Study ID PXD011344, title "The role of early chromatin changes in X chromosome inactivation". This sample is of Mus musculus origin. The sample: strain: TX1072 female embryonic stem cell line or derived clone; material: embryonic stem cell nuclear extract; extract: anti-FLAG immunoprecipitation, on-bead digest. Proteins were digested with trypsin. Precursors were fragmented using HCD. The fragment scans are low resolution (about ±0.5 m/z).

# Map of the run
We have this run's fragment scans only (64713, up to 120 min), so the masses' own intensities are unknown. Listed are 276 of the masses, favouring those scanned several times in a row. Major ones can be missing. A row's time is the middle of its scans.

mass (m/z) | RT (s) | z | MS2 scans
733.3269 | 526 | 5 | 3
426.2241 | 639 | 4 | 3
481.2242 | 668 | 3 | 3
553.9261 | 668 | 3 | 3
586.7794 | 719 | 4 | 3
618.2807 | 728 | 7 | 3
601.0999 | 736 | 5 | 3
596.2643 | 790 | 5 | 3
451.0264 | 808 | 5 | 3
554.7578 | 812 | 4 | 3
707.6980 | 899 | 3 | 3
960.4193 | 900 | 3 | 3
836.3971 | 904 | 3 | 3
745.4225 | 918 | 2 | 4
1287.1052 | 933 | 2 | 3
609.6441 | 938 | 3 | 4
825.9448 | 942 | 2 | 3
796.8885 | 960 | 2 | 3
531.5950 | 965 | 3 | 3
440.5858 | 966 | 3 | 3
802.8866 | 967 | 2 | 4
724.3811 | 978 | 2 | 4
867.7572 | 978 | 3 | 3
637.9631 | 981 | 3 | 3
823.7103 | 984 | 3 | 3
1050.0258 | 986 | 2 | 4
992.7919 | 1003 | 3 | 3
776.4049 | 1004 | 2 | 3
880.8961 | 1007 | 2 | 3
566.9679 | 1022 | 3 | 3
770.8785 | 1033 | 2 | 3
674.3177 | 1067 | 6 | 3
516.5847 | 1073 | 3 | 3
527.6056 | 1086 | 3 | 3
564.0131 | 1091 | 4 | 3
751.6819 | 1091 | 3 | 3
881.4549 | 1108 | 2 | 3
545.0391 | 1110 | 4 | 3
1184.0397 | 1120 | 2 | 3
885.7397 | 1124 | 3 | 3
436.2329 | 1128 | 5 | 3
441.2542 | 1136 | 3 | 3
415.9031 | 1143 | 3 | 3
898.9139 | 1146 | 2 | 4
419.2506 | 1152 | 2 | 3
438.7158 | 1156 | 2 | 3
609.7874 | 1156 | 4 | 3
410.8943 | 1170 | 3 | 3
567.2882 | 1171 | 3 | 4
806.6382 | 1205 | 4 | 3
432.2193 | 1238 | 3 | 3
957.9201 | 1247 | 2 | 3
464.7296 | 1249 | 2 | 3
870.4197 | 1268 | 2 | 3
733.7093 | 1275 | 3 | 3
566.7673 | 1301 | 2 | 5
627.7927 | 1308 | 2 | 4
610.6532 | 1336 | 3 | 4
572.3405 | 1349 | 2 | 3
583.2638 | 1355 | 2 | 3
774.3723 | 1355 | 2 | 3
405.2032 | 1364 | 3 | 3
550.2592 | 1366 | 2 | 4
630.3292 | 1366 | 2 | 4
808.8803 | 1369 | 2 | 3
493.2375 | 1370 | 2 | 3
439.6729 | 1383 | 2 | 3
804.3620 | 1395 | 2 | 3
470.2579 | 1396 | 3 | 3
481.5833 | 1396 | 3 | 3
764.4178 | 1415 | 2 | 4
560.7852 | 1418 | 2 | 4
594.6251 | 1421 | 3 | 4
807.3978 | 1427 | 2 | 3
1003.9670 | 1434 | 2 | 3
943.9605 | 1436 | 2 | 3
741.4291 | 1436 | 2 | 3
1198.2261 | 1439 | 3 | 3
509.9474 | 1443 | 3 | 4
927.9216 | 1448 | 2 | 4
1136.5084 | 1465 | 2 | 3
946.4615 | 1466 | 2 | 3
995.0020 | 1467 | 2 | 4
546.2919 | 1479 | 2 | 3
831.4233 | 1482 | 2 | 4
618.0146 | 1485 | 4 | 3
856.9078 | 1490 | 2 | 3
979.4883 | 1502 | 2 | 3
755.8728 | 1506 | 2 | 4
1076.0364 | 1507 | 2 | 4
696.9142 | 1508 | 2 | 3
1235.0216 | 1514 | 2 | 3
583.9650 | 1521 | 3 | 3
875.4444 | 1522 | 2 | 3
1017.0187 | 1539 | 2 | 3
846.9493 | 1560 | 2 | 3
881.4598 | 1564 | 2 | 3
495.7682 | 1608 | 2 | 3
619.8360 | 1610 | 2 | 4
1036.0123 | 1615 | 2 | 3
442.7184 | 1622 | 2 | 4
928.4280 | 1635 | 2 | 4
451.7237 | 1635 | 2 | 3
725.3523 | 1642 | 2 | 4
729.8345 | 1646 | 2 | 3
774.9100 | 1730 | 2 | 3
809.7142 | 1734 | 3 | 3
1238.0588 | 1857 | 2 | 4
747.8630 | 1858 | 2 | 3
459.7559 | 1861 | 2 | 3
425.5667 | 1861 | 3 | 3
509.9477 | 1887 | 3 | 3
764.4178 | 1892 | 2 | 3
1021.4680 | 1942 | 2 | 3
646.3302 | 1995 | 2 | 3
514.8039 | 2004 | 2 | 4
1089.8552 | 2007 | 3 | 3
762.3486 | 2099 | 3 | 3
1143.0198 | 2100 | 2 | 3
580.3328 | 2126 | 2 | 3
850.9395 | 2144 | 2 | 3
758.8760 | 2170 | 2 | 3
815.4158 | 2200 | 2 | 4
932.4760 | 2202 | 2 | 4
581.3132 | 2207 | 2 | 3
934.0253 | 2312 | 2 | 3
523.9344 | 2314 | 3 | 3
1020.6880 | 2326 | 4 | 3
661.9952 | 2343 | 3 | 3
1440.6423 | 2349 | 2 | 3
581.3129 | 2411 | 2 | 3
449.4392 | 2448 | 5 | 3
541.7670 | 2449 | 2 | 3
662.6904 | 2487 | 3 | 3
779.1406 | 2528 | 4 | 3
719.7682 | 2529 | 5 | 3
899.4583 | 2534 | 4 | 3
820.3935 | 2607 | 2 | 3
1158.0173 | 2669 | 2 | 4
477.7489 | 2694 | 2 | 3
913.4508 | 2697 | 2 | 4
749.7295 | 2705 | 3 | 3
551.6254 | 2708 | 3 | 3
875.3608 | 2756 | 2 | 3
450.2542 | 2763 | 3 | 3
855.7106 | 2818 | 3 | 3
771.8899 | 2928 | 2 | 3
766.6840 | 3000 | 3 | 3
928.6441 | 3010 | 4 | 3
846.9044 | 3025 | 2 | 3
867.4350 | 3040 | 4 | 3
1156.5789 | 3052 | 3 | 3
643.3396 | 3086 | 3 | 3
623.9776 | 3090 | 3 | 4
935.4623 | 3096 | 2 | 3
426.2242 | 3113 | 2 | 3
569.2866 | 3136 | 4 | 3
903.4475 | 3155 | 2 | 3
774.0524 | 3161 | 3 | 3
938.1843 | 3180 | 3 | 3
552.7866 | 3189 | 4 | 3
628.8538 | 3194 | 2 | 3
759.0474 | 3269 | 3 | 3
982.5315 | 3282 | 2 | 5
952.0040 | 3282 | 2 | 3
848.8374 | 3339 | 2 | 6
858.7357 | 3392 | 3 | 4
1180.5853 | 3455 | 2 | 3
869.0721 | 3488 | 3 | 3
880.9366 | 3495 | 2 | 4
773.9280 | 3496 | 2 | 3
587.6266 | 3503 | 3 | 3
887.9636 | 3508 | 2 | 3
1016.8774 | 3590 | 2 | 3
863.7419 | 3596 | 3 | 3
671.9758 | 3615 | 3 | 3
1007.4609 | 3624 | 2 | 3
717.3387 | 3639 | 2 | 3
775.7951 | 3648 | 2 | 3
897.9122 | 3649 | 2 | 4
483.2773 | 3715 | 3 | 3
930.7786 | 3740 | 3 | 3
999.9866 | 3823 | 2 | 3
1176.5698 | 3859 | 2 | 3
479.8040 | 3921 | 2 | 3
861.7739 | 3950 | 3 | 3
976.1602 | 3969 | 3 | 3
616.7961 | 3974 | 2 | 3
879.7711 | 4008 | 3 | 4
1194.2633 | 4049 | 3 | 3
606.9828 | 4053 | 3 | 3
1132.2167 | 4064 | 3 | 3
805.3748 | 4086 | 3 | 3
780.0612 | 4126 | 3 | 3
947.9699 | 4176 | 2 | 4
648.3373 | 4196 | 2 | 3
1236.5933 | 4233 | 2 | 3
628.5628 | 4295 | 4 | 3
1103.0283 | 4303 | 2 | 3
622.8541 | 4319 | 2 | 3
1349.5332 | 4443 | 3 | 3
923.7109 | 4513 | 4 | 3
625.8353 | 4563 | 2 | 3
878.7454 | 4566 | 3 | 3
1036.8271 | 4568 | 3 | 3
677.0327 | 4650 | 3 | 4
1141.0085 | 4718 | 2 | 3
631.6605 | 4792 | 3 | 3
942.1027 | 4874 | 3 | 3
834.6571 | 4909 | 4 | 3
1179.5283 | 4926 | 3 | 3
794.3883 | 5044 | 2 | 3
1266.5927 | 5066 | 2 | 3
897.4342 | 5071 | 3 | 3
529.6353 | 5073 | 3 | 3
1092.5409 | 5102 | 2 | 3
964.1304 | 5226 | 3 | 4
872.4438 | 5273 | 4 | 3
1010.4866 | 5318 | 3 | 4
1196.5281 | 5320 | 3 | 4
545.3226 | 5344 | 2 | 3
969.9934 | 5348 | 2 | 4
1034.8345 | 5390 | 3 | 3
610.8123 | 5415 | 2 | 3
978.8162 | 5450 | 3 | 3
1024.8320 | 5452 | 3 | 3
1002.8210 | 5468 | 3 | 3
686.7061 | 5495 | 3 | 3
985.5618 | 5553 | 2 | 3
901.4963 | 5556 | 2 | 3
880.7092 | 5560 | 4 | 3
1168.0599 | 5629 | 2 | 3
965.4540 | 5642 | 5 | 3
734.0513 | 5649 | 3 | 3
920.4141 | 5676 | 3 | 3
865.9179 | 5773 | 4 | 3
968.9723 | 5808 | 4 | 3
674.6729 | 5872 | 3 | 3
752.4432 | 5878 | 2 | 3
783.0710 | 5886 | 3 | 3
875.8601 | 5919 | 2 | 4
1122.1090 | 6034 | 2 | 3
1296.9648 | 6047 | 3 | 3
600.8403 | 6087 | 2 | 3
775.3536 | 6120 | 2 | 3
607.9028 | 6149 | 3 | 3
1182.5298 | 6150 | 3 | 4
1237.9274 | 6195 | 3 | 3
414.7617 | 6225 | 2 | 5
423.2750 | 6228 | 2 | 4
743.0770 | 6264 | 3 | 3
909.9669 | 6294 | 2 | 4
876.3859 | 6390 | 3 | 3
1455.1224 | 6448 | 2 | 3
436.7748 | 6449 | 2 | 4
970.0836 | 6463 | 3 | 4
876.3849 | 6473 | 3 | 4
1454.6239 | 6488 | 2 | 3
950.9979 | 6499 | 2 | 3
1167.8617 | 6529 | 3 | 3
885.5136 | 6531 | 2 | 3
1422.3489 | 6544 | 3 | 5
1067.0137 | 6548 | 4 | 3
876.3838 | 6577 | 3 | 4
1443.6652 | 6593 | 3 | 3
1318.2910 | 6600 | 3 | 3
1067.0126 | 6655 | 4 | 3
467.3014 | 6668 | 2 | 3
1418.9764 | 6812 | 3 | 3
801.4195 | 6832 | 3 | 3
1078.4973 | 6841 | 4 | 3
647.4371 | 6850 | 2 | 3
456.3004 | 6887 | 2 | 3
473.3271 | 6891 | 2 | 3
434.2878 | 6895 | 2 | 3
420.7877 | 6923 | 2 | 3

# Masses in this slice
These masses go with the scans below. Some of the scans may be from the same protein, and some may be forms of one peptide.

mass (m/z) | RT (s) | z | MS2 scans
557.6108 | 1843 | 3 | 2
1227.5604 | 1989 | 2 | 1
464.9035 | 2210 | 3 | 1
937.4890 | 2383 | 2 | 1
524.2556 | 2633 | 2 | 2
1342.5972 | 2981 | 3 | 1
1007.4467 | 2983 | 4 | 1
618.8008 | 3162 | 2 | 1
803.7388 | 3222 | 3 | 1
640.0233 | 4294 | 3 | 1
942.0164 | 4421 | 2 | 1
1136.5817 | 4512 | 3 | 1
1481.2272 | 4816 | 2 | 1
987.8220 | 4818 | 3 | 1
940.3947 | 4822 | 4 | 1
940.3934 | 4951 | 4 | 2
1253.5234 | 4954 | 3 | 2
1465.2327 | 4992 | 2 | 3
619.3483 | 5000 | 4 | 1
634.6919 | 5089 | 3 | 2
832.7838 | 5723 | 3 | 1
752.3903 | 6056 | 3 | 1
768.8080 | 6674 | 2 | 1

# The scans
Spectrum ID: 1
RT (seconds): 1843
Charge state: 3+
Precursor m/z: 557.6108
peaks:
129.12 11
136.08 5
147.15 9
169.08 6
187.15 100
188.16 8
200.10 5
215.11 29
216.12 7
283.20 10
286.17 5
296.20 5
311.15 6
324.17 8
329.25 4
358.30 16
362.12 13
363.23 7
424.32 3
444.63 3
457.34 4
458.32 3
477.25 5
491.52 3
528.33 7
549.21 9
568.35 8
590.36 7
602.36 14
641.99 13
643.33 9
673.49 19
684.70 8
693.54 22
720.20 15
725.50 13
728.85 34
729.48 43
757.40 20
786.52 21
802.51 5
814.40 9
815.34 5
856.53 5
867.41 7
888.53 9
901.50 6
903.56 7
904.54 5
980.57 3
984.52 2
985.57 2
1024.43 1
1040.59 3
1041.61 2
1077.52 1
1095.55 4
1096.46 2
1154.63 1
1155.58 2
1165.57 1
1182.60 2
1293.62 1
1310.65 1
What it could be: {"DVACGANHTLVLDSQK": 0.99}
From: Protein RCC2 (Rcc2, Q8BK67)
Marked peaks: 129.12: y(1)-H2O; 147.15: y(1); 187.15: a(2); 215.11: b(2); 286.17: b(3); 362.12: y(3); 477.25: y(4); 590.36: y(5); 641.99: y(12) 2+; 693.54: y(13) 2+; 720.20: y(14)-H2O 2+ or y(14)-NH3 2+; 728.85: y(14) 2+; 802.51: y(7); 903.56: y(8); 904.54: y(8) M+1; 1040.59: y(9); 1041.61: y(9) M+1; 1154.63: y(10)

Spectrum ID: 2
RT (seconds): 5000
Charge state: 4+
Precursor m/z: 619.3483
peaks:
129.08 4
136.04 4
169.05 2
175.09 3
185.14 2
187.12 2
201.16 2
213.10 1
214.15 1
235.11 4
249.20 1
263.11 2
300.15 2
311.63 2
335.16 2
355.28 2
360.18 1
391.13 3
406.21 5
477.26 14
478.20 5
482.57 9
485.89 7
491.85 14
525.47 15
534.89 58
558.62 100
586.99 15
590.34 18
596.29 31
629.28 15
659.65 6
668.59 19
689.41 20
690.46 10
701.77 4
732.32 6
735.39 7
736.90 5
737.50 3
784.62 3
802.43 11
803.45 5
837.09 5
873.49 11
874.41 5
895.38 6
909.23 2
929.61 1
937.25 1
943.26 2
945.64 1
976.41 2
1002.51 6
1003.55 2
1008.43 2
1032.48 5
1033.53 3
What it could be: {"RVEAPRLIEALSHEAIVLAACGR": 0.99}
From: Protein RCC2 (Rcc2, Q8BK67)
Marked peaks: 175.09: y(1); 335.16: y(3); 406.21: y(4); 477.26: y(5); 478.20: y(5) M+1; 491.85: b(13) 3+; 534.89: b(14) 3+; 558.62: b(15) 3+; 590.34: y(6); 596.29: b(16) 3+; 629.28: b(17) 3+; 668.59: b(12) 2+; 689.41: y(7); 690.46: y(7) M+1; 736.90: b(13) 2+; 802.43: y(8); 803.45: y(8) M+1; 837.09: b(15) 2+; 873.49: y(9); 874.41: y(9) M+1; 1002.51: y(10); 1003.55: y(10) M+1

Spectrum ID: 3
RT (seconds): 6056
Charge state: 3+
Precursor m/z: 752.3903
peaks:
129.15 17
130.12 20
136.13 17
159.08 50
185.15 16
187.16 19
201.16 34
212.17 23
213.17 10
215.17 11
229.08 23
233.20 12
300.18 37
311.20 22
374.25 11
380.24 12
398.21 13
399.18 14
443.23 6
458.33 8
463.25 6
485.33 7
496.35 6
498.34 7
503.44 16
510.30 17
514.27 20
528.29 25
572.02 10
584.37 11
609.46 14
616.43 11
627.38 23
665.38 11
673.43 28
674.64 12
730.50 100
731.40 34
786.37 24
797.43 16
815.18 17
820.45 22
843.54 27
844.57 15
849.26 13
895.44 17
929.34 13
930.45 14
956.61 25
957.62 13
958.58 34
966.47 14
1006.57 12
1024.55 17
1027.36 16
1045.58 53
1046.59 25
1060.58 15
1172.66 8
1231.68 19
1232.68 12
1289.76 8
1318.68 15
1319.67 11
What it could be: {"EVAIDVPNVSWSDIGGLENIK": 0.99}
From: ATPase family gene 2 protein homolog A (Afg2a, Q3UMC0)
Marked peaks: 129.15: y(1)-H2O; 130.12: y(1)-NH3; 159.08: immonium W; 201.16: a(2); 229.08: b(2); 300.18: b(3); 374.25: y(3); 485.33: y(4)-H2O; 503.44: y(4); 510.30: b(5)-H2O; 514.27: y(10)-H2O 2+; 528.29: b(5); 609.46: b(6)-H2O; 616.43: y(5); 627.38: b(6); 673.43: y(6); 730.50: y(7); 731.40: y(7) M+1; 815.18: y(15) 2+; 820.45: b(16) 2+ or b(8)-H2O; 843.54: y(8); 844.57: y(8) M+1; 958.58: y(9); 1006.57: b(10)-H2O; 1024.55: b(10); 1045.58: y(10); 1046.59: y(10) M+1; 1231.68: y(11); 1232.68: y(11) M+1; 1318.68: y(12); 1319.67: y(12) M+1

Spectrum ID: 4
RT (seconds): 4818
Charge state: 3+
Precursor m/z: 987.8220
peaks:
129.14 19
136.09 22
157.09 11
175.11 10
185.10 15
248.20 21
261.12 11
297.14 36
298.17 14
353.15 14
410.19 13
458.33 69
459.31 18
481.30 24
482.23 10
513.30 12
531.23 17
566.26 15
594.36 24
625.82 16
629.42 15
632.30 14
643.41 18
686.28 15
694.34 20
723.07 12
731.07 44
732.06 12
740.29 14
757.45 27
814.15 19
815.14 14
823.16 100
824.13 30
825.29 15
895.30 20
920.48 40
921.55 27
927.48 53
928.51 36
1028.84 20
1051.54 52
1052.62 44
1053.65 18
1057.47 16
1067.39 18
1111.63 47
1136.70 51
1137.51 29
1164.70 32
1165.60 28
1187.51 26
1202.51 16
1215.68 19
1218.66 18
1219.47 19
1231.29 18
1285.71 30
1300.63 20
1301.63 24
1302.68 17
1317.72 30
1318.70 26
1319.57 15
What it could be: {"M[Dioxidation]GQLGLGNQTDAVPSPAQIMYNGQPITK": 0.35}
From: Protein RCC2 (Rcc2, Q8BK67), if the peptide is right
Marked peaks: 129.14: y(1)-H2O; 136.09: immonium Y; 248.20: y(2); 458.33: y(4); 459.31: y(4) M+1; 632.30: b(6); 643.41: y(6); 731.07: y(13) 2+; 757.45: y(7); 823.16: y(15) 2+; 920.48: y(8); 921.55: y(8) M+1; 1051.54: y(9); 1052.62: y(9) M+1; 1164.70: y(10); 1218.66: b(12); 1300.63: b(13)-NH3; 1317.72: b(13); 1318.70: b(13) M+1

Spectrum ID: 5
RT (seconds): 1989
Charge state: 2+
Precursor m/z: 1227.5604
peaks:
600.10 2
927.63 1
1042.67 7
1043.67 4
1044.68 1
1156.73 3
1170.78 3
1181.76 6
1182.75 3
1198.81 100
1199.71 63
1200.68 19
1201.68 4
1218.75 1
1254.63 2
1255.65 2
What it could be: {"SSIQEDGVSEVSDKDEDSLASTR": 0.60}
From: tRNA methyltransferase 10 homolog C (Trmt10c, Q3UFY8), if the peptide is right
Marked peaks: -

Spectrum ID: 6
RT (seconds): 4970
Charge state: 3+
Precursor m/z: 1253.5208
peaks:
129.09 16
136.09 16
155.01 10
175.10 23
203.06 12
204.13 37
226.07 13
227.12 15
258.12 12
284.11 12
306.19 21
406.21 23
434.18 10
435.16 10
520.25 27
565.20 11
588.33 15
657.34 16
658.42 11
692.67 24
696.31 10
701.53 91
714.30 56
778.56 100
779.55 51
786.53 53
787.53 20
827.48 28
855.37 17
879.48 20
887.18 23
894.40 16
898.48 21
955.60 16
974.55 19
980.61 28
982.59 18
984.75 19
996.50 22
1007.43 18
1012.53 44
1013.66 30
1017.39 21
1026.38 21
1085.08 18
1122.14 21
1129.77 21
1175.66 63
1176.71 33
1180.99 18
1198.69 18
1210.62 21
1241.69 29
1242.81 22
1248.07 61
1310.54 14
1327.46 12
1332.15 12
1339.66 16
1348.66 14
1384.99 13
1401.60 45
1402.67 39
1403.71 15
What it could be: {"MACGAE[Dehydrated]FSMLM[Oxidation]DCKGNLYSFGCPEYGQLGHNSDGK": 0.60, "MACGAE[Dehydrated]FSM[Oxidation]LMDCKGNLYSFGCPEYGQLGHNSDGK": 0.10, "MACGAEFSM[Oxidation]LMD[Dehydrated]CKGNLYSFGCPEYGQLGHNSDGK": 0.10, "MACGAEFS[Dehydrated]M[Oxidation]LMDCKGNLYSFGCPEYGQLGHNSDGK": 0.05}
Too few site-determining ions to place the modification firmly.
From: Protein RCC2 (Rcc2, Q8BK67)
Marked peaks (best match): 129.09: y(1)-H2O; 136.09: immonium Y; 175.10: a(2); 203.06: b(2); 204.13: y(2); 306.19: b(3); 406.21: y(4); 434.18: b(5); 520.25: y(5); 588.33: y(11) 2+; 657.34: y(6); 696.31: y(7)-H2O; 701.53: y(13) 2+; 714.30: y(7); 827.48: y(8); 898.48: y(17) 2+; 955.60: y(9); 982.59: b(18) 2+; 1012.53: y(10); 1013.66: y(10) M+1; 1026.38: b(19) 2+; 1122.14: y(21) 2+; 1175.66: y(11); 1176.71: y(11) M+1; 1401.60: y(13)

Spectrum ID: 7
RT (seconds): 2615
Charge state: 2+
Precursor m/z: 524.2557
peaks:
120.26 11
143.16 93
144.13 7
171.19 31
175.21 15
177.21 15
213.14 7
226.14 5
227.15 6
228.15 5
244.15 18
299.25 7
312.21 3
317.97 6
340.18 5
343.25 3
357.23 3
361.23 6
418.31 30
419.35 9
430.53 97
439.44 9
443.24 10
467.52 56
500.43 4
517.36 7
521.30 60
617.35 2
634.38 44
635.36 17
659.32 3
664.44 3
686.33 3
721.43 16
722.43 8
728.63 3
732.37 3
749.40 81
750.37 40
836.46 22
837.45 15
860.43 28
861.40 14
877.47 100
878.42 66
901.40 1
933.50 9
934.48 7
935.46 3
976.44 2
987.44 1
What it could be: {"AVQDLCGWR": 0.99}
From: Protein RCC2 (Rcc2, Q8BK67)
Marked peaks: 143.16: a(2); 171.19: b(2); 175.21: y(1); 299.25: b(3); 317.97: y(5) 2+; 343.25: y(2)-H2O; 361.23: y(2); 418.31: y(3); 419.35: y(3) M+1; 439.44: y(7) 2+; 521.30: y(4); 617.35: y(5)-NH3; 634.38: y(5); 635.36: y(5) M+1; 659.32: a(7); 732.37: y(6)-NH3; 749.40: y(6); 750.37: y(6) M+1; 860.43: y(7)-NH3; 861.40: y(7)-NH3 M+1; 877.47: y(7); 878.42: y(7) M+1; 976.44: y(8)

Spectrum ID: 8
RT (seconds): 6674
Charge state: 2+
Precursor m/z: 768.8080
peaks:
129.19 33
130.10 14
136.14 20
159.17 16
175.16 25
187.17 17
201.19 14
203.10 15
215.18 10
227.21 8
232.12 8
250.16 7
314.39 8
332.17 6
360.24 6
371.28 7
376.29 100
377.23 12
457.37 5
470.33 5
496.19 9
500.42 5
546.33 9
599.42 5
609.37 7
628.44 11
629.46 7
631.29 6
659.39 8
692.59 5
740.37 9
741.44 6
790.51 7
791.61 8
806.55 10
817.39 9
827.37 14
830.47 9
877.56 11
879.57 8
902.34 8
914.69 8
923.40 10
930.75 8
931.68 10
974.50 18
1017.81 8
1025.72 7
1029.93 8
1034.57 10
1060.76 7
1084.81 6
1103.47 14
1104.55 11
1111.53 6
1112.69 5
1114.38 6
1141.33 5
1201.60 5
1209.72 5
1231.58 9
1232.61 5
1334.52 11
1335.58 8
What it could be: {"MACGAEFSMLMDCK": 0.99}
From: Protein RCC2 (Rcc2, Q8BK67)
Marked peaks: 129.19: y(1)-H2O; 175.16: a(2); 203.10: b(2); 232.12: y(2)-H2O; 250.16: y(2); 496.19: y(4); 609.37: y(5); 740.37: y(6); 827.37: y(7); 974.50: y(8); 1103.47: y(9); 1104.55: y(9) M+1; 1231.58: y(11); 1232.61: y(11) M+1; 1334.52: y(12); 1335.58: y(12) M+1

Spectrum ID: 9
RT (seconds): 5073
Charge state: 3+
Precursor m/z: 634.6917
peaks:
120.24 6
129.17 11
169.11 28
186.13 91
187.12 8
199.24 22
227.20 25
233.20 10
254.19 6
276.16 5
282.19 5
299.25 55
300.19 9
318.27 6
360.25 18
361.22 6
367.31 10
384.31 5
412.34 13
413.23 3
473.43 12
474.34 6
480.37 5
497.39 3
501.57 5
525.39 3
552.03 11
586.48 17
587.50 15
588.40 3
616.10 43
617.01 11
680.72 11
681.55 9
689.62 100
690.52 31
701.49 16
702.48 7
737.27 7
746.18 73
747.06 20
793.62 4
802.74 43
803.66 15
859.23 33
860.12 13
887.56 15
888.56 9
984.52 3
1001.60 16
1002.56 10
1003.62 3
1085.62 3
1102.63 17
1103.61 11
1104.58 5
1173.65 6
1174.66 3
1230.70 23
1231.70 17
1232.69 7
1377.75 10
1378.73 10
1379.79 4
What it could be: {"GQLLIFGATNWDLIGRK": 0.99}
From: Protein RCC2 (Rcc2, Q8BK67)
Marked peaks: 120.24: immonium F; 129.17: y(1)-H2O; 169.11: b(2)-NH3; 186.13: b(2); 282.19: b(3)-NH3; 299.25: b(3); 360.25: y(3); 361.22: y(3) M+1; 384.31: a(4); 412.34: b(4); 413.23: b(4) M+1; 473.43: y(4); 497.39: a(5); 501.57: y(8) 2+; 525.39: b(5); 552.03: y(9) 2+; 586.48: y(5); 616.10: y(11) 2+; 689.62: y(12) 2+; 701.49: y(6); 702.48: y(6) M+1; 746.18: y(13) 2+; 793.62: y(14)-H2O 2+; 802.74: y(14) 2+; 859.23: y(15) 2+; 887.56: y(7); 888.56: y(7) M+1; 984.52: y(8)-NH3; 1001.60: y(8); 1002.56: y(8) M+1; 1085.62: y(9)-NH3; 1102.63: y(9); 1103.61: y(9) M+1; 1173.65: y(10); 1174.66: y(10) M+1; 1230.70: y(11); 1231.70: y(11) M+1; 1377.75: y(12); 1378.73: y(12) M+1

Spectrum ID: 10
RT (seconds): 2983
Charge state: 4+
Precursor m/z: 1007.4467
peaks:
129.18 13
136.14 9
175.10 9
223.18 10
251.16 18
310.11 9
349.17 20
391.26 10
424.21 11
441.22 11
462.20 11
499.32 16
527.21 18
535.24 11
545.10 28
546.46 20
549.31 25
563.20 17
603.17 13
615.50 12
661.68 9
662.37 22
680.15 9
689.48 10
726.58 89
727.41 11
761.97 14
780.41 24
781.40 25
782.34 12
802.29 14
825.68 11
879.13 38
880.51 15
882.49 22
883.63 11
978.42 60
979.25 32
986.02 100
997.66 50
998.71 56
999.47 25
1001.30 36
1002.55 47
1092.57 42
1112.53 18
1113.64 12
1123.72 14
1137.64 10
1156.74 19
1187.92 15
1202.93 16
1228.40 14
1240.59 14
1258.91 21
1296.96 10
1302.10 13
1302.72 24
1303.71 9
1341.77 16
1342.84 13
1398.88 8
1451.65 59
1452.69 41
What it could be: {"HDSYGNQFSTQGTPSSSPFPSQQTTMYQQQQQNYK as its M+1 isotope": 0.35, "HDSYGNQFSTQGTPSSSPFPSQQTTMYQ[Deamidated]QQQQNYK": 0.15, "HDSYGNQFSTQGTPSSSPFPSQQTTMYQQ[Deamidated]QQQNYK": 0.15, "HDSYGNQFSTQGTPSSSPFPSQQTTMYQQQ[Deamidated]QQNYK": 0.15}
From: AT-rich interactive domain-containing protein 1A (Arid1a, A2BH40)
Marked peaks (best match): 129.18: y(1)-H2O; 136.14: immonium Y; 310.11: y(2); 424.21: y(3); 535.24: y(4)-NH3; 661.68: b(12) 2+; 680.15: y(5) or y(10) 2+; 802.29: b(7); 882.49: b(17)-H2O 2+; 1001.30: y(16) 2+; 1002.55: precursor-H2O 4+; 1137.64: b(10); 1302.10: y(22) 2+

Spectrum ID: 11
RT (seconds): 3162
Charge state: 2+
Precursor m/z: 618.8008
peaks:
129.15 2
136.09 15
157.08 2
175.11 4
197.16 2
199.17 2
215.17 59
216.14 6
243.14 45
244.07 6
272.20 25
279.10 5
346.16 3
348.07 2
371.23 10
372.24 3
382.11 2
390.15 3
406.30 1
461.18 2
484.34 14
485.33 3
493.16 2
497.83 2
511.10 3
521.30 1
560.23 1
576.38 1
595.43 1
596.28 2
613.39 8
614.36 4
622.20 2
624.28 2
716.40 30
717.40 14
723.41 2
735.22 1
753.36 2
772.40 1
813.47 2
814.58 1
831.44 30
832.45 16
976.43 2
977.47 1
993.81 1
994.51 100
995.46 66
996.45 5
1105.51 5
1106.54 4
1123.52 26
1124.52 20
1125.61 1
What it could be: {"IEYDCELVPR": 0.99}
From: Protein RCC2 (Rcc2, Q8BK67)
Marked peaks: 136.09: immonium Y; 157.08: y(1)-H2O; 175.11: y(1); 215.17: a(2); 243.14: b(2); 272.20: y(2); 371.23: y(3); 372.24: y(3) M+1; 484.34: y(4); 485.33: y(4) M+1; 493.16: a(4); 613.39: y(5); 614.36: y(5) M+1; 624.28: b(5); 716.40: y(6); 717.40: y(6) M+1; 753.36: b(6); 831.44: y(7); 832.45: y(7) M+1; 976.43: y(8)-H2O; 994.51: y(8); 995.46: y(8) M+1; 1105.51: y(9)-H2O; 1123.52: y(9); 1124.52: y(9) M+1

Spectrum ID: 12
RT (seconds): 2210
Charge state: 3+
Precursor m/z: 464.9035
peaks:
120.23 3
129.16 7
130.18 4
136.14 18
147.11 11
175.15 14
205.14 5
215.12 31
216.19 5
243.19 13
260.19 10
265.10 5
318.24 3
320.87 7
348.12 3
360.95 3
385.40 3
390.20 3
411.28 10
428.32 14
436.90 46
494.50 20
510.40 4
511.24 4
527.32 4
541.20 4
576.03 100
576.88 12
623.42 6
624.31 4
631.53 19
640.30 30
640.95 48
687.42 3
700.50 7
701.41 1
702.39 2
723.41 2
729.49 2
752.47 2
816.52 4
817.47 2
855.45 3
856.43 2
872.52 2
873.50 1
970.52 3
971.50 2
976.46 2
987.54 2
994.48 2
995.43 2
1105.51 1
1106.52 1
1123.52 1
Relative to scan 11, the neutral mass is about 156.10 Da heavier. Shared peaks include scan 11's b(2), b(5) and y(1). Moved by the same mass: scan 11's y(2) to 428.32 (y(3) here), y(3) to 527.32 (y(4) here), y(6) to 872.52 (y(7) here), y(7) to 987.54 (y(8) here).
What it could be: {"IEYDCELVPRR": 0.99}
From: Protein RCC2 (Rcc2, Q8BK67)
Marked peaks: 136.14: immonium Y; 175.15: y(1); 215.12: a(2); 243.19: b(2); 320.87: y(5) 2+; 385.40: y(6) 2+; 411.28: y(3)-NH3; 428.32: y(3); 436.90: y(7) 2+; 494.50: y(8) 2+; 510.40: y(4)-NH3; 527.32: y(4); 576.03: y(9) 2+; 623.42: y(5)-NH3; 624.31: b(5); 631.53: y(10)-H2O 2+; 640.30: y(10) 2+; 855.45: y(7)-NH3; 856.43: y(7)-NH3 M+1; 872.52: y(7); 873.50: y(7) M+1; 970.52: y(8)-NH3; 971.50: y(8)-NH3 M+1; 987.54: y(8)

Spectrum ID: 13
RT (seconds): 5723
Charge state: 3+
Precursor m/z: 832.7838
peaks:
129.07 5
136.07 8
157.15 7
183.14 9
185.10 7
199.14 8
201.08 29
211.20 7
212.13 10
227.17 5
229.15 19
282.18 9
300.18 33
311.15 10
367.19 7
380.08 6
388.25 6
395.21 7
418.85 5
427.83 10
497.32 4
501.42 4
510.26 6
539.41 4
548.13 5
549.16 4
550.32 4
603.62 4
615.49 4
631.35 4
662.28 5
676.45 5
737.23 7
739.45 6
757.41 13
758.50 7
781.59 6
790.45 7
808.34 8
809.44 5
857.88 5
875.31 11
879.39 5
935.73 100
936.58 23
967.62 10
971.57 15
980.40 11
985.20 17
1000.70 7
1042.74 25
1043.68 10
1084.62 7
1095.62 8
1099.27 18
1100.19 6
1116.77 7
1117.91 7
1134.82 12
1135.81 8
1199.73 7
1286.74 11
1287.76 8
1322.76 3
Against scan 3, this peptide measures about 241.18 Da heavier. Recurring here: scan 3's b(2) and b(3). Moved by the same mass: scan 3's y(3) to 615.49 (y(5) here), y(7) to 971.57 (y(9) here), y(8) to 1084.62 (y(10) here), y(9) to 1199.73 (y(11) here), y(10) to 1286.74 (y(12) here).
What it could be: {"EVAIDVPNVSWSDIGGLENIKLK": 0.99}
From: ATPase family gene 2 protein homolog A (Afg2a, Q3UMC0)
Marked peaks: 129.07: y(1)-H2O; 201.08: a(2); 211.20: b(2)-H2O; 229.15: b(2); 282.18: b(3)-H2O; 300.18: b(3); 388.25: y(3); 395.21: b(4)-H2O; 501.42: y(4); 510.26: b(5)-H2O; 615.49: y(5); 737.23: y(13) 2+; 935.73: y(17) 2+; 971.57: y(9); 985.20: y(18) 2+; 1042.74: y(19) 2+; 1084.62: y(10); 1099.27: y(20) 2+; 1134.82: y(21) 2+; 1199.73: y(11); 1286.74: y(12); 1287.76: y(12) M+1

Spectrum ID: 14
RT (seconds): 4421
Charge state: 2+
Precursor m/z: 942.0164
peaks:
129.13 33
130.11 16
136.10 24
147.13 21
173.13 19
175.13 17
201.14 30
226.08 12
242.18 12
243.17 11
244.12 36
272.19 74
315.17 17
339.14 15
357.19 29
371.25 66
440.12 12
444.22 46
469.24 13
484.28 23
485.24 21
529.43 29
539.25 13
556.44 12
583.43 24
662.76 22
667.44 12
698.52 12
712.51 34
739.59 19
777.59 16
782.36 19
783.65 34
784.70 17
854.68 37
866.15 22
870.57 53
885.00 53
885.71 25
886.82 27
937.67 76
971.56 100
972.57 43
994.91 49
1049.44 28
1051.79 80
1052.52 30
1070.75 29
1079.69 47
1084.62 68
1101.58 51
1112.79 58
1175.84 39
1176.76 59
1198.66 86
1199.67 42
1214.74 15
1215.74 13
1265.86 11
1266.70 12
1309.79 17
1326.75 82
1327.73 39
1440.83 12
What it could be: {"TVNELQNLTSAEVIVPR": 0.99}
From: Insulin-like growth factor 2 mRNA-binding protein 2 (Igf2bp2, Q5SF07)
Marked peaks: 173.13: a(2); 175.13: y(1); 201.14: b(2); 272.19: y(2); 315.17: b(3); 371.25: y(3); 444.22: b(4); 484.28: y(4); 539.25: b(5)-H2O; 583.43: y(5); 667.44: b(6)-H2O; 712.51: y(6); 782.36: b(7)-NH3; 783.65: y(7); 784.70: y(7) M+1; 870.57: y(8); 971.56: y(9); 972.57: y(9) M+1; 1084.62: y(10); 1198.66: y(11); 1199.67: y(11) M+1; 1309.79: y(12)-NH3; 1326.75: y(12); 1327.73: y(12) M+1

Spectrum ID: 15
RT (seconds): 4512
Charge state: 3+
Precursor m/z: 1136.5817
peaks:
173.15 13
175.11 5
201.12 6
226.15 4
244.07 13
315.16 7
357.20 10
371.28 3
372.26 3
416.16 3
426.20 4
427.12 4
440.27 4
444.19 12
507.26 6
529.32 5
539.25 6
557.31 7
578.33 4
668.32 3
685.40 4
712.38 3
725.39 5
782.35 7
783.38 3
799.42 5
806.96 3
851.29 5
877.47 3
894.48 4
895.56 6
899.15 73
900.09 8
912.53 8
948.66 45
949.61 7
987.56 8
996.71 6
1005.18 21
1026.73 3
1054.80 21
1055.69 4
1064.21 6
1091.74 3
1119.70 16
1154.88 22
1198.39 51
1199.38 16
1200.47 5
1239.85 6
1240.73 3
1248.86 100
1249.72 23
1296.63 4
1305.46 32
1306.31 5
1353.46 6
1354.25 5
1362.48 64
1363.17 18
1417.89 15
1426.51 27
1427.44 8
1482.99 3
Relative to scan 14, the neutral mass is about 1524.71 Da heavier. The peaks in common include that scan's b(2), b(3), b(4) and y(1).
What it could be: {"TVNELQNLTSAEVIVPRDQTPDENEEVIVR": 0.99}
From: Insulin-like growth factor 2 mRNA-binding protein 2 (Igf2bp2, Q5SF07)
Marked peaks: 173.15: a(2); 175.11: y(1); 201.12: b(2); 244.07: y(4) 2+; 315.16: b(3); 416.16: a(4); 426.20: b(4)-H2O; 427.12: b(4)-NH3; 444.19: b(4); 529.32: a(5); 539.25: b(5)-H2O; 557.31: b(5); 668.32: b(6)-NH3; 685.40: b(6); 782.35: b(7)-NH3; 783.38: b(7)-NH3 M+1; 799.42: b(7); 894.48: b(8)-H2O; 899.15: y(15) 2+; 912.53: b(8); 948.66: y(16) 2+; 987.56: y(8); 1005.18: y(17) 2+; 1054.80: y(18) 2+ or b(19) 2+; 1154.88: y(20) 2+; 1198.39: y(21) 2+; 1248.86: y(22) 2+; 1305.46: y(23) 2+; 1362.48: y(24) 2+; 1426.51: y(25) 2+; 1482.99: y(26) 2+

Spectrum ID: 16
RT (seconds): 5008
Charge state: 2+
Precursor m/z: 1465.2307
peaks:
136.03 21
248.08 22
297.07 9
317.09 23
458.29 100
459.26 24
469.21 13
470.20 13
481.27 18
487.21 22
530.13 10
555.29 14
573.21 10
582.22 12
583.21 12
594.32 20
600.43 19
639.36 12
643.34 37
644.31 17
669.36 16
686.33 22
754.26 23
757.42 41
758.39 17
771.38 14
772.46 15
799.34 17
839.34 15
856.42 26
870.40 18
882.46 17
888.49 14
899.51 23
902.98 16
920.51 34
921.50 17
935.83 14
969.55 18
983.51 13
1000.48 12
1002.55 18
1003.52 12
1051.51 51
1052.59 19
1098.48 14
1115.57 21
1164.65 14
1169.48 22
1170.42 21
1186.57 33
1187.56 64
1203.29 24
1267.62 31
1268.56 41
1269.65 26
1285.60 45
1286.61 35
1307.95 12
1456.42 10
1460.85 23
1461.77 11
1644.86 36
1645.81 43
What it could be: {"MGQLGLGNQTDAVPSPAQIMYNGQPITK": 0.99}
From: Protein RCC2 (Rcc2, Q8BK67)
Marked peaks: 136.03: immonium Y; 248.08: y(2); 317.09: b(3); 458.29: y(4); 469.21: b(5)-H2O; 487.21: b(5); 582.22: b(6)-H2O; 583.21: b(6)-NH3; 600.43: b(6); 639.36: b(7)-H2O; 643.34: y(6); 644.31: y(6) M+1; 754.26: b(8)-NH3; 757.42: y(7); 758.39: y(7) M+1; 771.38: b(8); 882.46: b(9)-NH3; 899.51: b(9); 920.51: y(8); 921.50: y(8) M+1; 983.51: b(10)-NH3; 1000.48: b(10); 1051.51: y(9); 1052.59: y(9) M+1; 1098.48: b(11)-NH3; 1115.57: b(11); 1164.65: y(10); 1169.48: b(12)-NH3; 1186.57: b(12); 1267.62: b(13)-H2O; 1268.56: b(13)-NH3; 1269.65: b(13)-NH3 M+1; 1285.60: b(13); 1286.61: b(13) M+1; 1456.42: precursor-H2O 2+; 1460.85: y(13); 1461.77: y(13) M+1; 1644.86: y(15); 1645.81: y(15) M+1

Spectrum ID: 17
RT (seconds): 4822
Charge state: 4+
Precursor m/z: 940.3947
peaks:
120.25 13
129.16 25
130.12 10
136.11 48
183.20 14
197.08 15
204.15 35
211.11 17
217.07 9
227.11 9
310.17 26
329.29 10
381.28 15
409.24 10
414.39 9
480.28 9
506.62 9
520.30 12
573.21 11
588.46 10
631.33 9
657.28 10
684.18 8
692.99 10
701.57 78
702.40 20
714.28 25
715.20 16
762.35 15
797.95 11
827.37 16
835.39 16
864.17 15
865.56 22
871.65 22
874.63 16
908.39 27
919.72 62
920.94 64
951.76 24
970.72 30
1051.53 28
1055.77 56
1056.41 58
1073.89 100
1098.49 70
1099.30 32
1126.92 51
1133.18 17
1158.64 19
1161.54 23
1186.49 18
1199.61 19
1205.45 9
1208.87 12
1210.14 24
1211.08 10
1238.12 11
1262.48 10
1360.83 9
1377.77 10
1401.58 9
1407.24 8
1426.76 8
What it could be: {"MACGAE[Dehydrated]FSM[Oxidation]LMDCKGNLYSFGCPEYGQLGHNSDGK": 0.25, "MACGAE[Dehydrated]FSMLM[Oxidation]DCKGNLYSFGCPEYGQLGHNSDGK": 0.10}
Too few site-determining ions to place the modification firmly.
From: Protein RCC2 (Rcc2, Q8BK67), if the peptide is right
Marked peaks (best match): 120.25: immonium F; 129.16: y(1)-H2O; 136.11: immonium Y; 204.15: y(2); 329.29: y(6) 2+; 414.39: y(8) 2+; 520.30: y(5); 588.46: y(11) 2+; 657.28: y(6); 701.57: y(13) 2+; 714.28: y(7); 827.37: y(8); 908.39: b(9)-H2O; 1133.18: y(31) 3+; 1186.49: y(22) 2+ or y(33) 3+; 1210.14: y(34) 3+; 1360.83: y(25) 2+; 1401.58: y(13)

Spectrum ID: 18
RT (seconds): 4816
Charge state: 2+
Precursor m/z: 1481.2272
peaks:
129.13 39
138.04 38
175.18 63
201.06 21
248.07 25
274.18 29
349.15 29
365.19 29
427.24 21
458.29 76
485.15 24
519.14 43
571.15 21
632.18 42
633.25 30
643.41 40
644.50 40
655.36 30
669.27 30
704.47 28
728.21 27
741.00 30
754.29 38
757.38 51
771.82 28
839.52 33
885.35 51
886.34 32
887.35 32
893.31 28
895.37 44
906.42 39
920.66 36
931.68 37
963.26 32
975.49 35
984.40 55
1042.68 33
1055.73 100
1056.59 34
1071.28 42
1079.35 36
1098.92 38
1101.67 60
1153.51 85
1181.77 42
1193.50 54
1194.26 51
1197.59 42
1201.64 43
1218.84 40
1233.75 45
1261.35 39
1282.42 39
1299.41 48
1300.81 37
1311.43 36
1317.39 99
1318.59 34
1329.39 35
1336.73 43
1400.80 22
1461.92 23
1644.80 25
What it could be: {"M[Dioxidation]GQLGLGNQTDAVPSPAQIMYNGQPITK": 0.35}
From: Protein RCC2 (Rcc2, Q8BK67), if the peptide is right
Marked peaks: 129.13: y(1)-H2O; 248.07: y(2); 349.15: b(3); 458.29: y(4); 519.14: b(5); 632.18: b(6); 643.41: y(6); 757.38: y(7); 920.66: y(8); 1317.39: b(13); 1318.59: b(13) M+1; 1644.80: y(15)

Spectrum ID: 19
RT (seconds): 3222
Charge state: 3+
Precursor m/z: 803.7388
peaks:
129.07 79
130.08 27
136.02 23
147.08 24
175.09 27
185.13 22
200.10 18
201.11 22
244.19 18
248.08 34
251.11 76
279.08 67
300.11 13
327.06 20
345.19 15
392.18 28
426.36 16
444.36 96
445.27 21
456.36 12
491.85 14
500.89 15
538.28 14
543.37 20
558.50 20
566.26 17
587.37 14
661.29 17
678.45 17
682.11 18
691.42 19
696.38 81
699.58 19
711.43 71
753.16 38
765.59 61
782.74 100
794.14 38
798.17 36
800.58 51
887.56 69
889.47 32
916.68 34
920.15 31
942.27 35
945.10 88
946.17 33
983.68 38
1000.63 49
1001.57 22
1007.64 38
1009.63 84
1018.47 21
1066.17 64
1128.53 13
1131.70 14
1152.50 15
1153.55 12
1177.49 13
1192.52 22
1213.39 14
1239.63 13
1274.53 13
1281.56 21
What it could be: {"DYLEGCGREEEKLSSGIVPVTK": 0.99}
From: Phostensin (Ppp1r18, Q8BQ30)
Marked peaks: 129.07: y(1)-H2O; 136.02: immonium Y; 147.08: y(1); 248.08: y(2); 251.11: a(2); 279.08: b(2); 392.18: b(3); 426.36: y(4)-H2O; 444.36: y(4); 445.27: y(4) M+1; 500.89: y(10) 2+; 543.37: y(5); 696.38: b(12)-H2O 2+ or y(7)-NH3; 711.43: y(20) 3+; 765.59: y(21) 3+; 800.58: y(8); 887.56: y(9); 916.68: y(17) 2+; 945.10: y(18) 2+; 983.68: b(18) 2+; 1000.63: y(10); 1001.57: y(10) M+1; 1009.63: y(19) 2+; 1066.17: y(20) 2+; 1152.50: b(10); 1153.55: b(10) M+1; 1281.56: b(11)

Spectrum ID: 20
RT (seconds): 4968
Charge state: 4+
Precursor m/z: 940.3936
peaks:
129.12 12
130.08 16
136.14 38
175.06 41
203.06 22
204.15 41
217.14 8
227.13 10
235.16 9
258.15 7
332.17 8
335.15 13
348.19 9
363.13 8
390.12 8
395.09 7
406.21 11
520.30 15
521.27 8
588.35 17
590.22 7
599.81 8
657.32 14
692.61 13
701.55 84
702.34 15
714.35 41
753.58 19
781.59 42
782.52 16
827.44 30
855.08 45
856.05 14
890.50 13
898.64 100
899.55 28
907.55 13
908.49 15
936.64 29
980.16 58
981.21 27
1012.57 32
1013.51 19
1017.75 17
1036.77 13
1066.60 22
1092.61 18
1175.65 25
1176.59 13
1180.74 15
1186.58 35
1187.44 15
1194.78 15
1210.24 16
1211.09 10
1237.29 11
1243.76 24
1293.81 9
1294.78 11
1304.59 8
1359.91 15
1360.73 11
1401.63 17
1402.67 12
What it could be: {"MACGAE[Dehydrated]FSM[Oxidation]LMDCKGNLYSFGCPEYGQLGHNSDGK": 0.40, "MACGAEFS[Dehydrated]M[Oxidation]LMDCKGNLYSFGCPEYGQLGHNSDGK": 0.30, "MACGAEFS[Dehydrated]MLM[Oxidation]DCKGNLYSFGCPEYGQLGHNSDGK": 0.10, "MACGAEFSM[Oxidation]LMD[Dehydrated]CKGNLYSFGCPEYGQLGHNSDGK": 0.05}
Too few site-determining ions to place the modification firmly.
From: Protein RCC2 (Rcc2, Q8BK67)
Marked peaks (best match): 129.12: y(1)-H2O; 130.08: y(1)-NH3; 136.14: immonium Y; 175.06: a(2); 203.06: b(2); 204.15: y(2); 335.15: a(4); 363.13: b(4); 390.12: b(8) 2+; 406.21: y(4); 520.30: y(5); 588.35: y(11) 2+; 657.32: y(6); 701.55: y(13) 2+; 714.35: y(7); 781.59: y(15) 2+; 827.44: y(8); 855.08: y(16) 2+; 898.64: y(17) 2+; 907.55: y(25) 3+; 980.16: y(18) 2+; 1012.57: y(10); 1013.51: y(10) M+1; 1036.77: y(19) 2+; 1175.65: y(11); 1176.59: y(11) M+1; 1210.24: y(34) 3+; 1304.59: y(12); 1401.63: y(13)

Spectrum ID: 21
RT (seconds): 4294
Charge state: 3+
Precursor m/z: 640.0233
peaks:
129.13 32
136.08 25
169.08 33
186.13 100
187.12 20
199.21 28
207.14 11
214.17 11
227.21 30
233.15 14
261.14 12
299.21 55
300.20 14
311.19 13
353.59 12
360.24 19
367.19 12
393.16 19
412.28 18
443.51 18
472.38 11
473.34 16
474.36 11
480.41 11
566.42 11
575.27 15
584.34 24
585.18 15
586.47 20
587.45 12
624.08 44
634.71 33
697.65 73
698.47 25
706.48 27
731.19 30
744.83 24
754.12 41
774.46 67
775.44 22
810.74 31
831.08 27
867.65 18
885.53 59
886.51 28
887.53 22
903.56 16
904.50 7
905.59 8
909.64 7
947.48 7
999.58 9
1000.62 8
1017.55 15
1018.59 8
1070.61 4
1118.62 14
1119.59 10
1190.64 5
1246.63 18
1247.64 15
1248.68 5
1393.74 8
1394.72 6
Compared with scan 9, this peptide measures about 15.99 Da heavier. Recurring here: scan 9's b(2), b(3), b(4), y(3), y(4) and y(5). Shifted by that mass, divided by the ion's charge: that scan's y(7) to 903.56, y(8) to 1017.55, y(9) to 1118.62, y(11) to 1246.63, y(11) 2+ to 624.08.
What it could be: {"GQLLIFGATNW[Oxidation]DLIGRK": 0.70}
From: Protein RCC2 (Rcc2, Q8BK67), if the peptide is right
Marked peaks: 129.13: y(1)-H2O; 169.08: b(2)-NH3; 186.13: b(2); 299.21: b(3); 360.24: y(3); 412.28: b(4); 473.34: y(4); 586.47: y(5); 624.08: y(11) 2+; 697.65: y(12) 2+; 754.12: y(13) 2+; 810.74: y(14) 2+; 885.53: y(7)-H2O; 903.56: y(7); 904.50: y(7) M+1; 1017.55: y(8); 1018.59: y(8) M+1; 1118.62: y(9); 1119.59: y(9) M+1; 1246.63: y(11); 1247.64: y(11) M+1; 1393.74: y(12); 1394.72: y(12) M+1

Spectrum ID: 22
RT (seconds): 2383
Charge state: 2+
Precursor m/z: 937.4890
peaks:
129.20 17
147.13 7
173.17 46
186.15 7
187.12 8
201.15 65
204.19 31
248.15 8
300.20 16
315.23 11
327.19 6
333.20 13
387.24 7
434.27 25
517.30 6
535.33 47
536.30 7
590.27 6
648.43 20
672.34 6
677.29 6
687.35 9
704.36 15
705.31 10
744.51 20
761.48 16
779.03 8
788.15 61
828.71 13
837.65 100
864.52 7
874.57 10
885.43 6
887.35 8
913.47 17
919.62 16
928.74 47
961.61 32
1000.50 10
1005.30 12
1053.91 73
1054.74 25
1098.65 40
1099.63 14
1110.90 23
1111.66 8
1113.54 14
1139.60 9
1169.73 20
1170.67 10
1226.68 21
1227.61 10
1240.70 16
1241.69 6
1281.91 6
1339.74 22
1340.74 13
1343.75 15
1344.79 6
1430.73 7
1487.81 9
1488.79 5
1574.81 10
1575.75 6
What it could be: {"TVVSGSCAAHSLLITTEGK": 0.99}
From: Protein RCC2 (Rcc2, Q8BK67)
Marked peaks: 129.20: y(1)-H2O; 147.13: y(1); 173.17: a(2); 186.15: y(2)-H2O; 187.12: y(2)-NH3; 201.15: b(2); 204.19: y(2); 300.20: b(3); 315.23: y(3)-H2O; 333.20: y(3); 387.24: b(4); 434.27: y(4); 517.30: y(5)-H2O; 535.33: y(5); 536.30: y(5) M+1; 648.43: y(6); 672.34: y(13) 2+; 677.29: a(8); 687.35: b(8)-H2O; 744.51: y(15) 2+ or y(7)-NH3; 761.48: y(7); 779.03: y(16)-H2O 2+; 788.15: y(16) 2+; 828.71: y(17)-H2O 2+; 837.65: y(17) 2+; 864.52: b(18) 2+; 874.57: y(8); 885.43: a(10); 887.35: y(18) 2+; 913.47: b(10); 928.74: precursor-H2O 2+; 961.61: y(9); 1000.50: b(11); 1098.65: y(10); 1099.63: y(10) M+1; 1113.54: b(12); 1169.73: y(11); 1170.67: y(11) M+1; 1226.68: b(13); 1227.61: b(13) M+1; 1240.70: y(12); 1241.69: y(12) M+1; 1339.74: b(14); 1340.74: b(14) M+1; 1343.75: y(13); 1344.79: y(13) M+1; 1430.73: y(14); 1487.81: y(15); 1488.79: y(15) M+1; 1574.81: y(16); 1575.75: y(16) M+1

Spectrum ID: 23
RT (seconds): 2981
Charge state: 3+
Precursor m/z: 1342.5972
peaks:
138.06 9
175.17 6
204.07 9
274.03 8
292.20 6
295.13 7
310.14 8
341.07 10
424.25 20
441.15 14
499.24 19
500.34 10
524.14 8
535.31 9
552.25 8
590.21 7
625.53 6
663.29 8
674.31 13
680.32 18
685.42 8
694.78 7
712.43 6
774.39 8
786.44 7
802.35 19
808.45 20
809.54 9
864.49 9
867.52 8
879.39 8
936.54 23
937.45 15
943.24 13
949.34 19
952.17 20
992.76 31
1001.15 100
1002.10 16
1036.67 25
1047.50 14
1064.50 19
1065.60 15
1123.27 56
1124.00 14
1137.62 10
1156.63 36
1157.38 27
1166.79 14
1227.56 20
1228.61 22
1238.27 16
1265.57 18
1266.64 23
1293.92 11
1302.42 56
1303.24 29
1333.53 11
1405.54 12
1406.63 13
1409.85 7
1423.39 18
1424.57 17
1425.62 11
What it could be: {"HDSYGNQFSTQGTPSSSPFPSQQTTMYQQQQQNYK": 0.99}
From: AT-rich interactive domain-containing protein 1A (Arid1a, A2BH40)
Marked peaks: 292.20: y(2)-H2O; 310.14: y(2); 424.25: y(3); 535.31: y(4)-NH3; 552.25: y(4); 663.29: y(5)-NH3; 674.31: b(6); 680.32: y(5); 712.43: b(13) 2+; 774.39: a(7); 802.35: b(7); 808.45: y(6); 809.54: y(6) M+1; 936.54: y(7); 937.45: y(7) M+1; 949.34: b(8); 1001.15: y(16) 2+; 1047.50: y(8)-NH3; 1064.50: y(8); 1065.60: y(8) M+1; 1123.27: y(18) 2+; 1137.62: b(10); 1166.79: y(19) 2+; 1227.56: y(9); 1265.57: b(11); 1302.42: y(22) 2+; 1405.54: b(13)-H2O; 1406.63: b(13)-NH3

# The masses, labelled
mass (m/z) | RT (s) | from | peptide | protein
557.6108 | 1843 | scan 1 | DVACGANHTLVLDSQK | Rcc2
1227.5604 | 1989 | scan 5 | SSIQEDGVSEVSDKDEDSLASTR (uncertain) | Trmt10c, if the peptide is right
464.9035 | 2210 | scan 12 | IEYDCELVPRR | Rcc2
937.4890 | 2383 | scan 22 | TVVSGSCAAHSLLITTEGK | Rcc2
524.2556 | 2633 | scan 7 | AVQDLCGWR | Rcc2
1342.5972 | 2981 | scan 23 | HDSYGNQFSTQGTPSSSPFPSQQTTMYQQQQQNYK | Arid1a
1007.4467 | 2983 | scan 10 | HDSYGNQFSTQGTPSSSPFPSQQTTMYQQQQQNYK as its M+1 isotope (modification uncertain) | Arid1a
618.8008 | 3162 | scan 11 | IEYDCELVPR | Rcc2
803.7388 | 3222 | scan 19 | DYLEGCGREEEKLSSGIVPVTK | Ppp1r18
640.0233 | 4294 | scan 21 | GQLLIFGATNW[Oxidation]DLIGRK (uncertain) | Rcc2, if the peptide is right
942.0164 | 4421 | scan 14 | TVNELQNLTSAEVIVPR | Igf2bp2
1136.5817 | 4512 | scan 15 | TVNELQNLTSAEVIVPRDQTPDENEEVIVR | Igf2bp2
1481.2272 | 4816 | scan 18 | M[Dioxidation]GQLGLGNQTDAVPSPAQIMYNGQPITK (only a guess) | Rcc2, if the peptide is right
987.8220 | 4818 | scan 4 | M[Dioxidation]GQLGLGNQTDAVPSPAQIMYNGQPITK (only a guess) | Rcc2, if the peptide is right
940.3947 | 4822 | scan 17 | MACGAE[Dehydrated]FSM[Oxidation]LMDCKGNLYSFGCPEYGQLGHNSDGK (only a guess) | Rcc2, if the peptide is right
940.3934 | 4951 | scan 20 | MACGAE[Dehydrated]FSM[Oxidation]LMDCKGNLYSFGCPEYGQLGHNSDGK (site uncertain) | Rcc2
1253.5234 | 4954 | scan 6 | MACGAE[Dehydrated]FSMLM[Oxidation]DCKGNLYSFGCPEYGQLGHNSDGK (site uncertain) | Rcc2
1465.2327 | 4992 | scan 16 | MGQLGLGNQTDAVPSPAQIMYNGQPITK | Rcc2
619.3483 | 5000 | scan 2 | RVEAPRLIEALSHEAIVLAACGR | Rcc2
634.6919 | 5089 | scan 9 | GQLLIFGATNWDLIGRK | Rcc2
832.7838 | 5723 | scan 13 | EVAIDVPNVSWSDIGGLENIKLK | Afg2a
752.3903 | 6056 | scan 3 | EVAIDVPNVSWSDIGGLENIK | Afg2a
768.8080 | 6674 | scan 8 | MACGAEFSMLMDCK | Rcc2

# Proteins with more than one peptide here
- Scans 1, 2, 6, 7, 8, 9, 11, 12, 16, 20 and 22: 10 peptides of Protein RCC2 (Rcc2, Q8BK67). These scans cover residues 102-118, 150-168, 187-209, 229-291, 299-309, 332-347 and 421-429 of its 520 residues. Scans 4, 17, 18 and 21 may belong here too.
- Scans 3 and 13: 2 peptides of ATPase family gene 2 protein homolog A (Afg2a, Q3UMC0). These scans cover residues 616-638 of its 893 residues.
- Scans 14 and 15: 2 peptides of Insulin-like growth factor 2 mRNA-binding protein 2 (Igf2bp2, Q5SF07). These scans cover residues 524-553 of its 592 residues.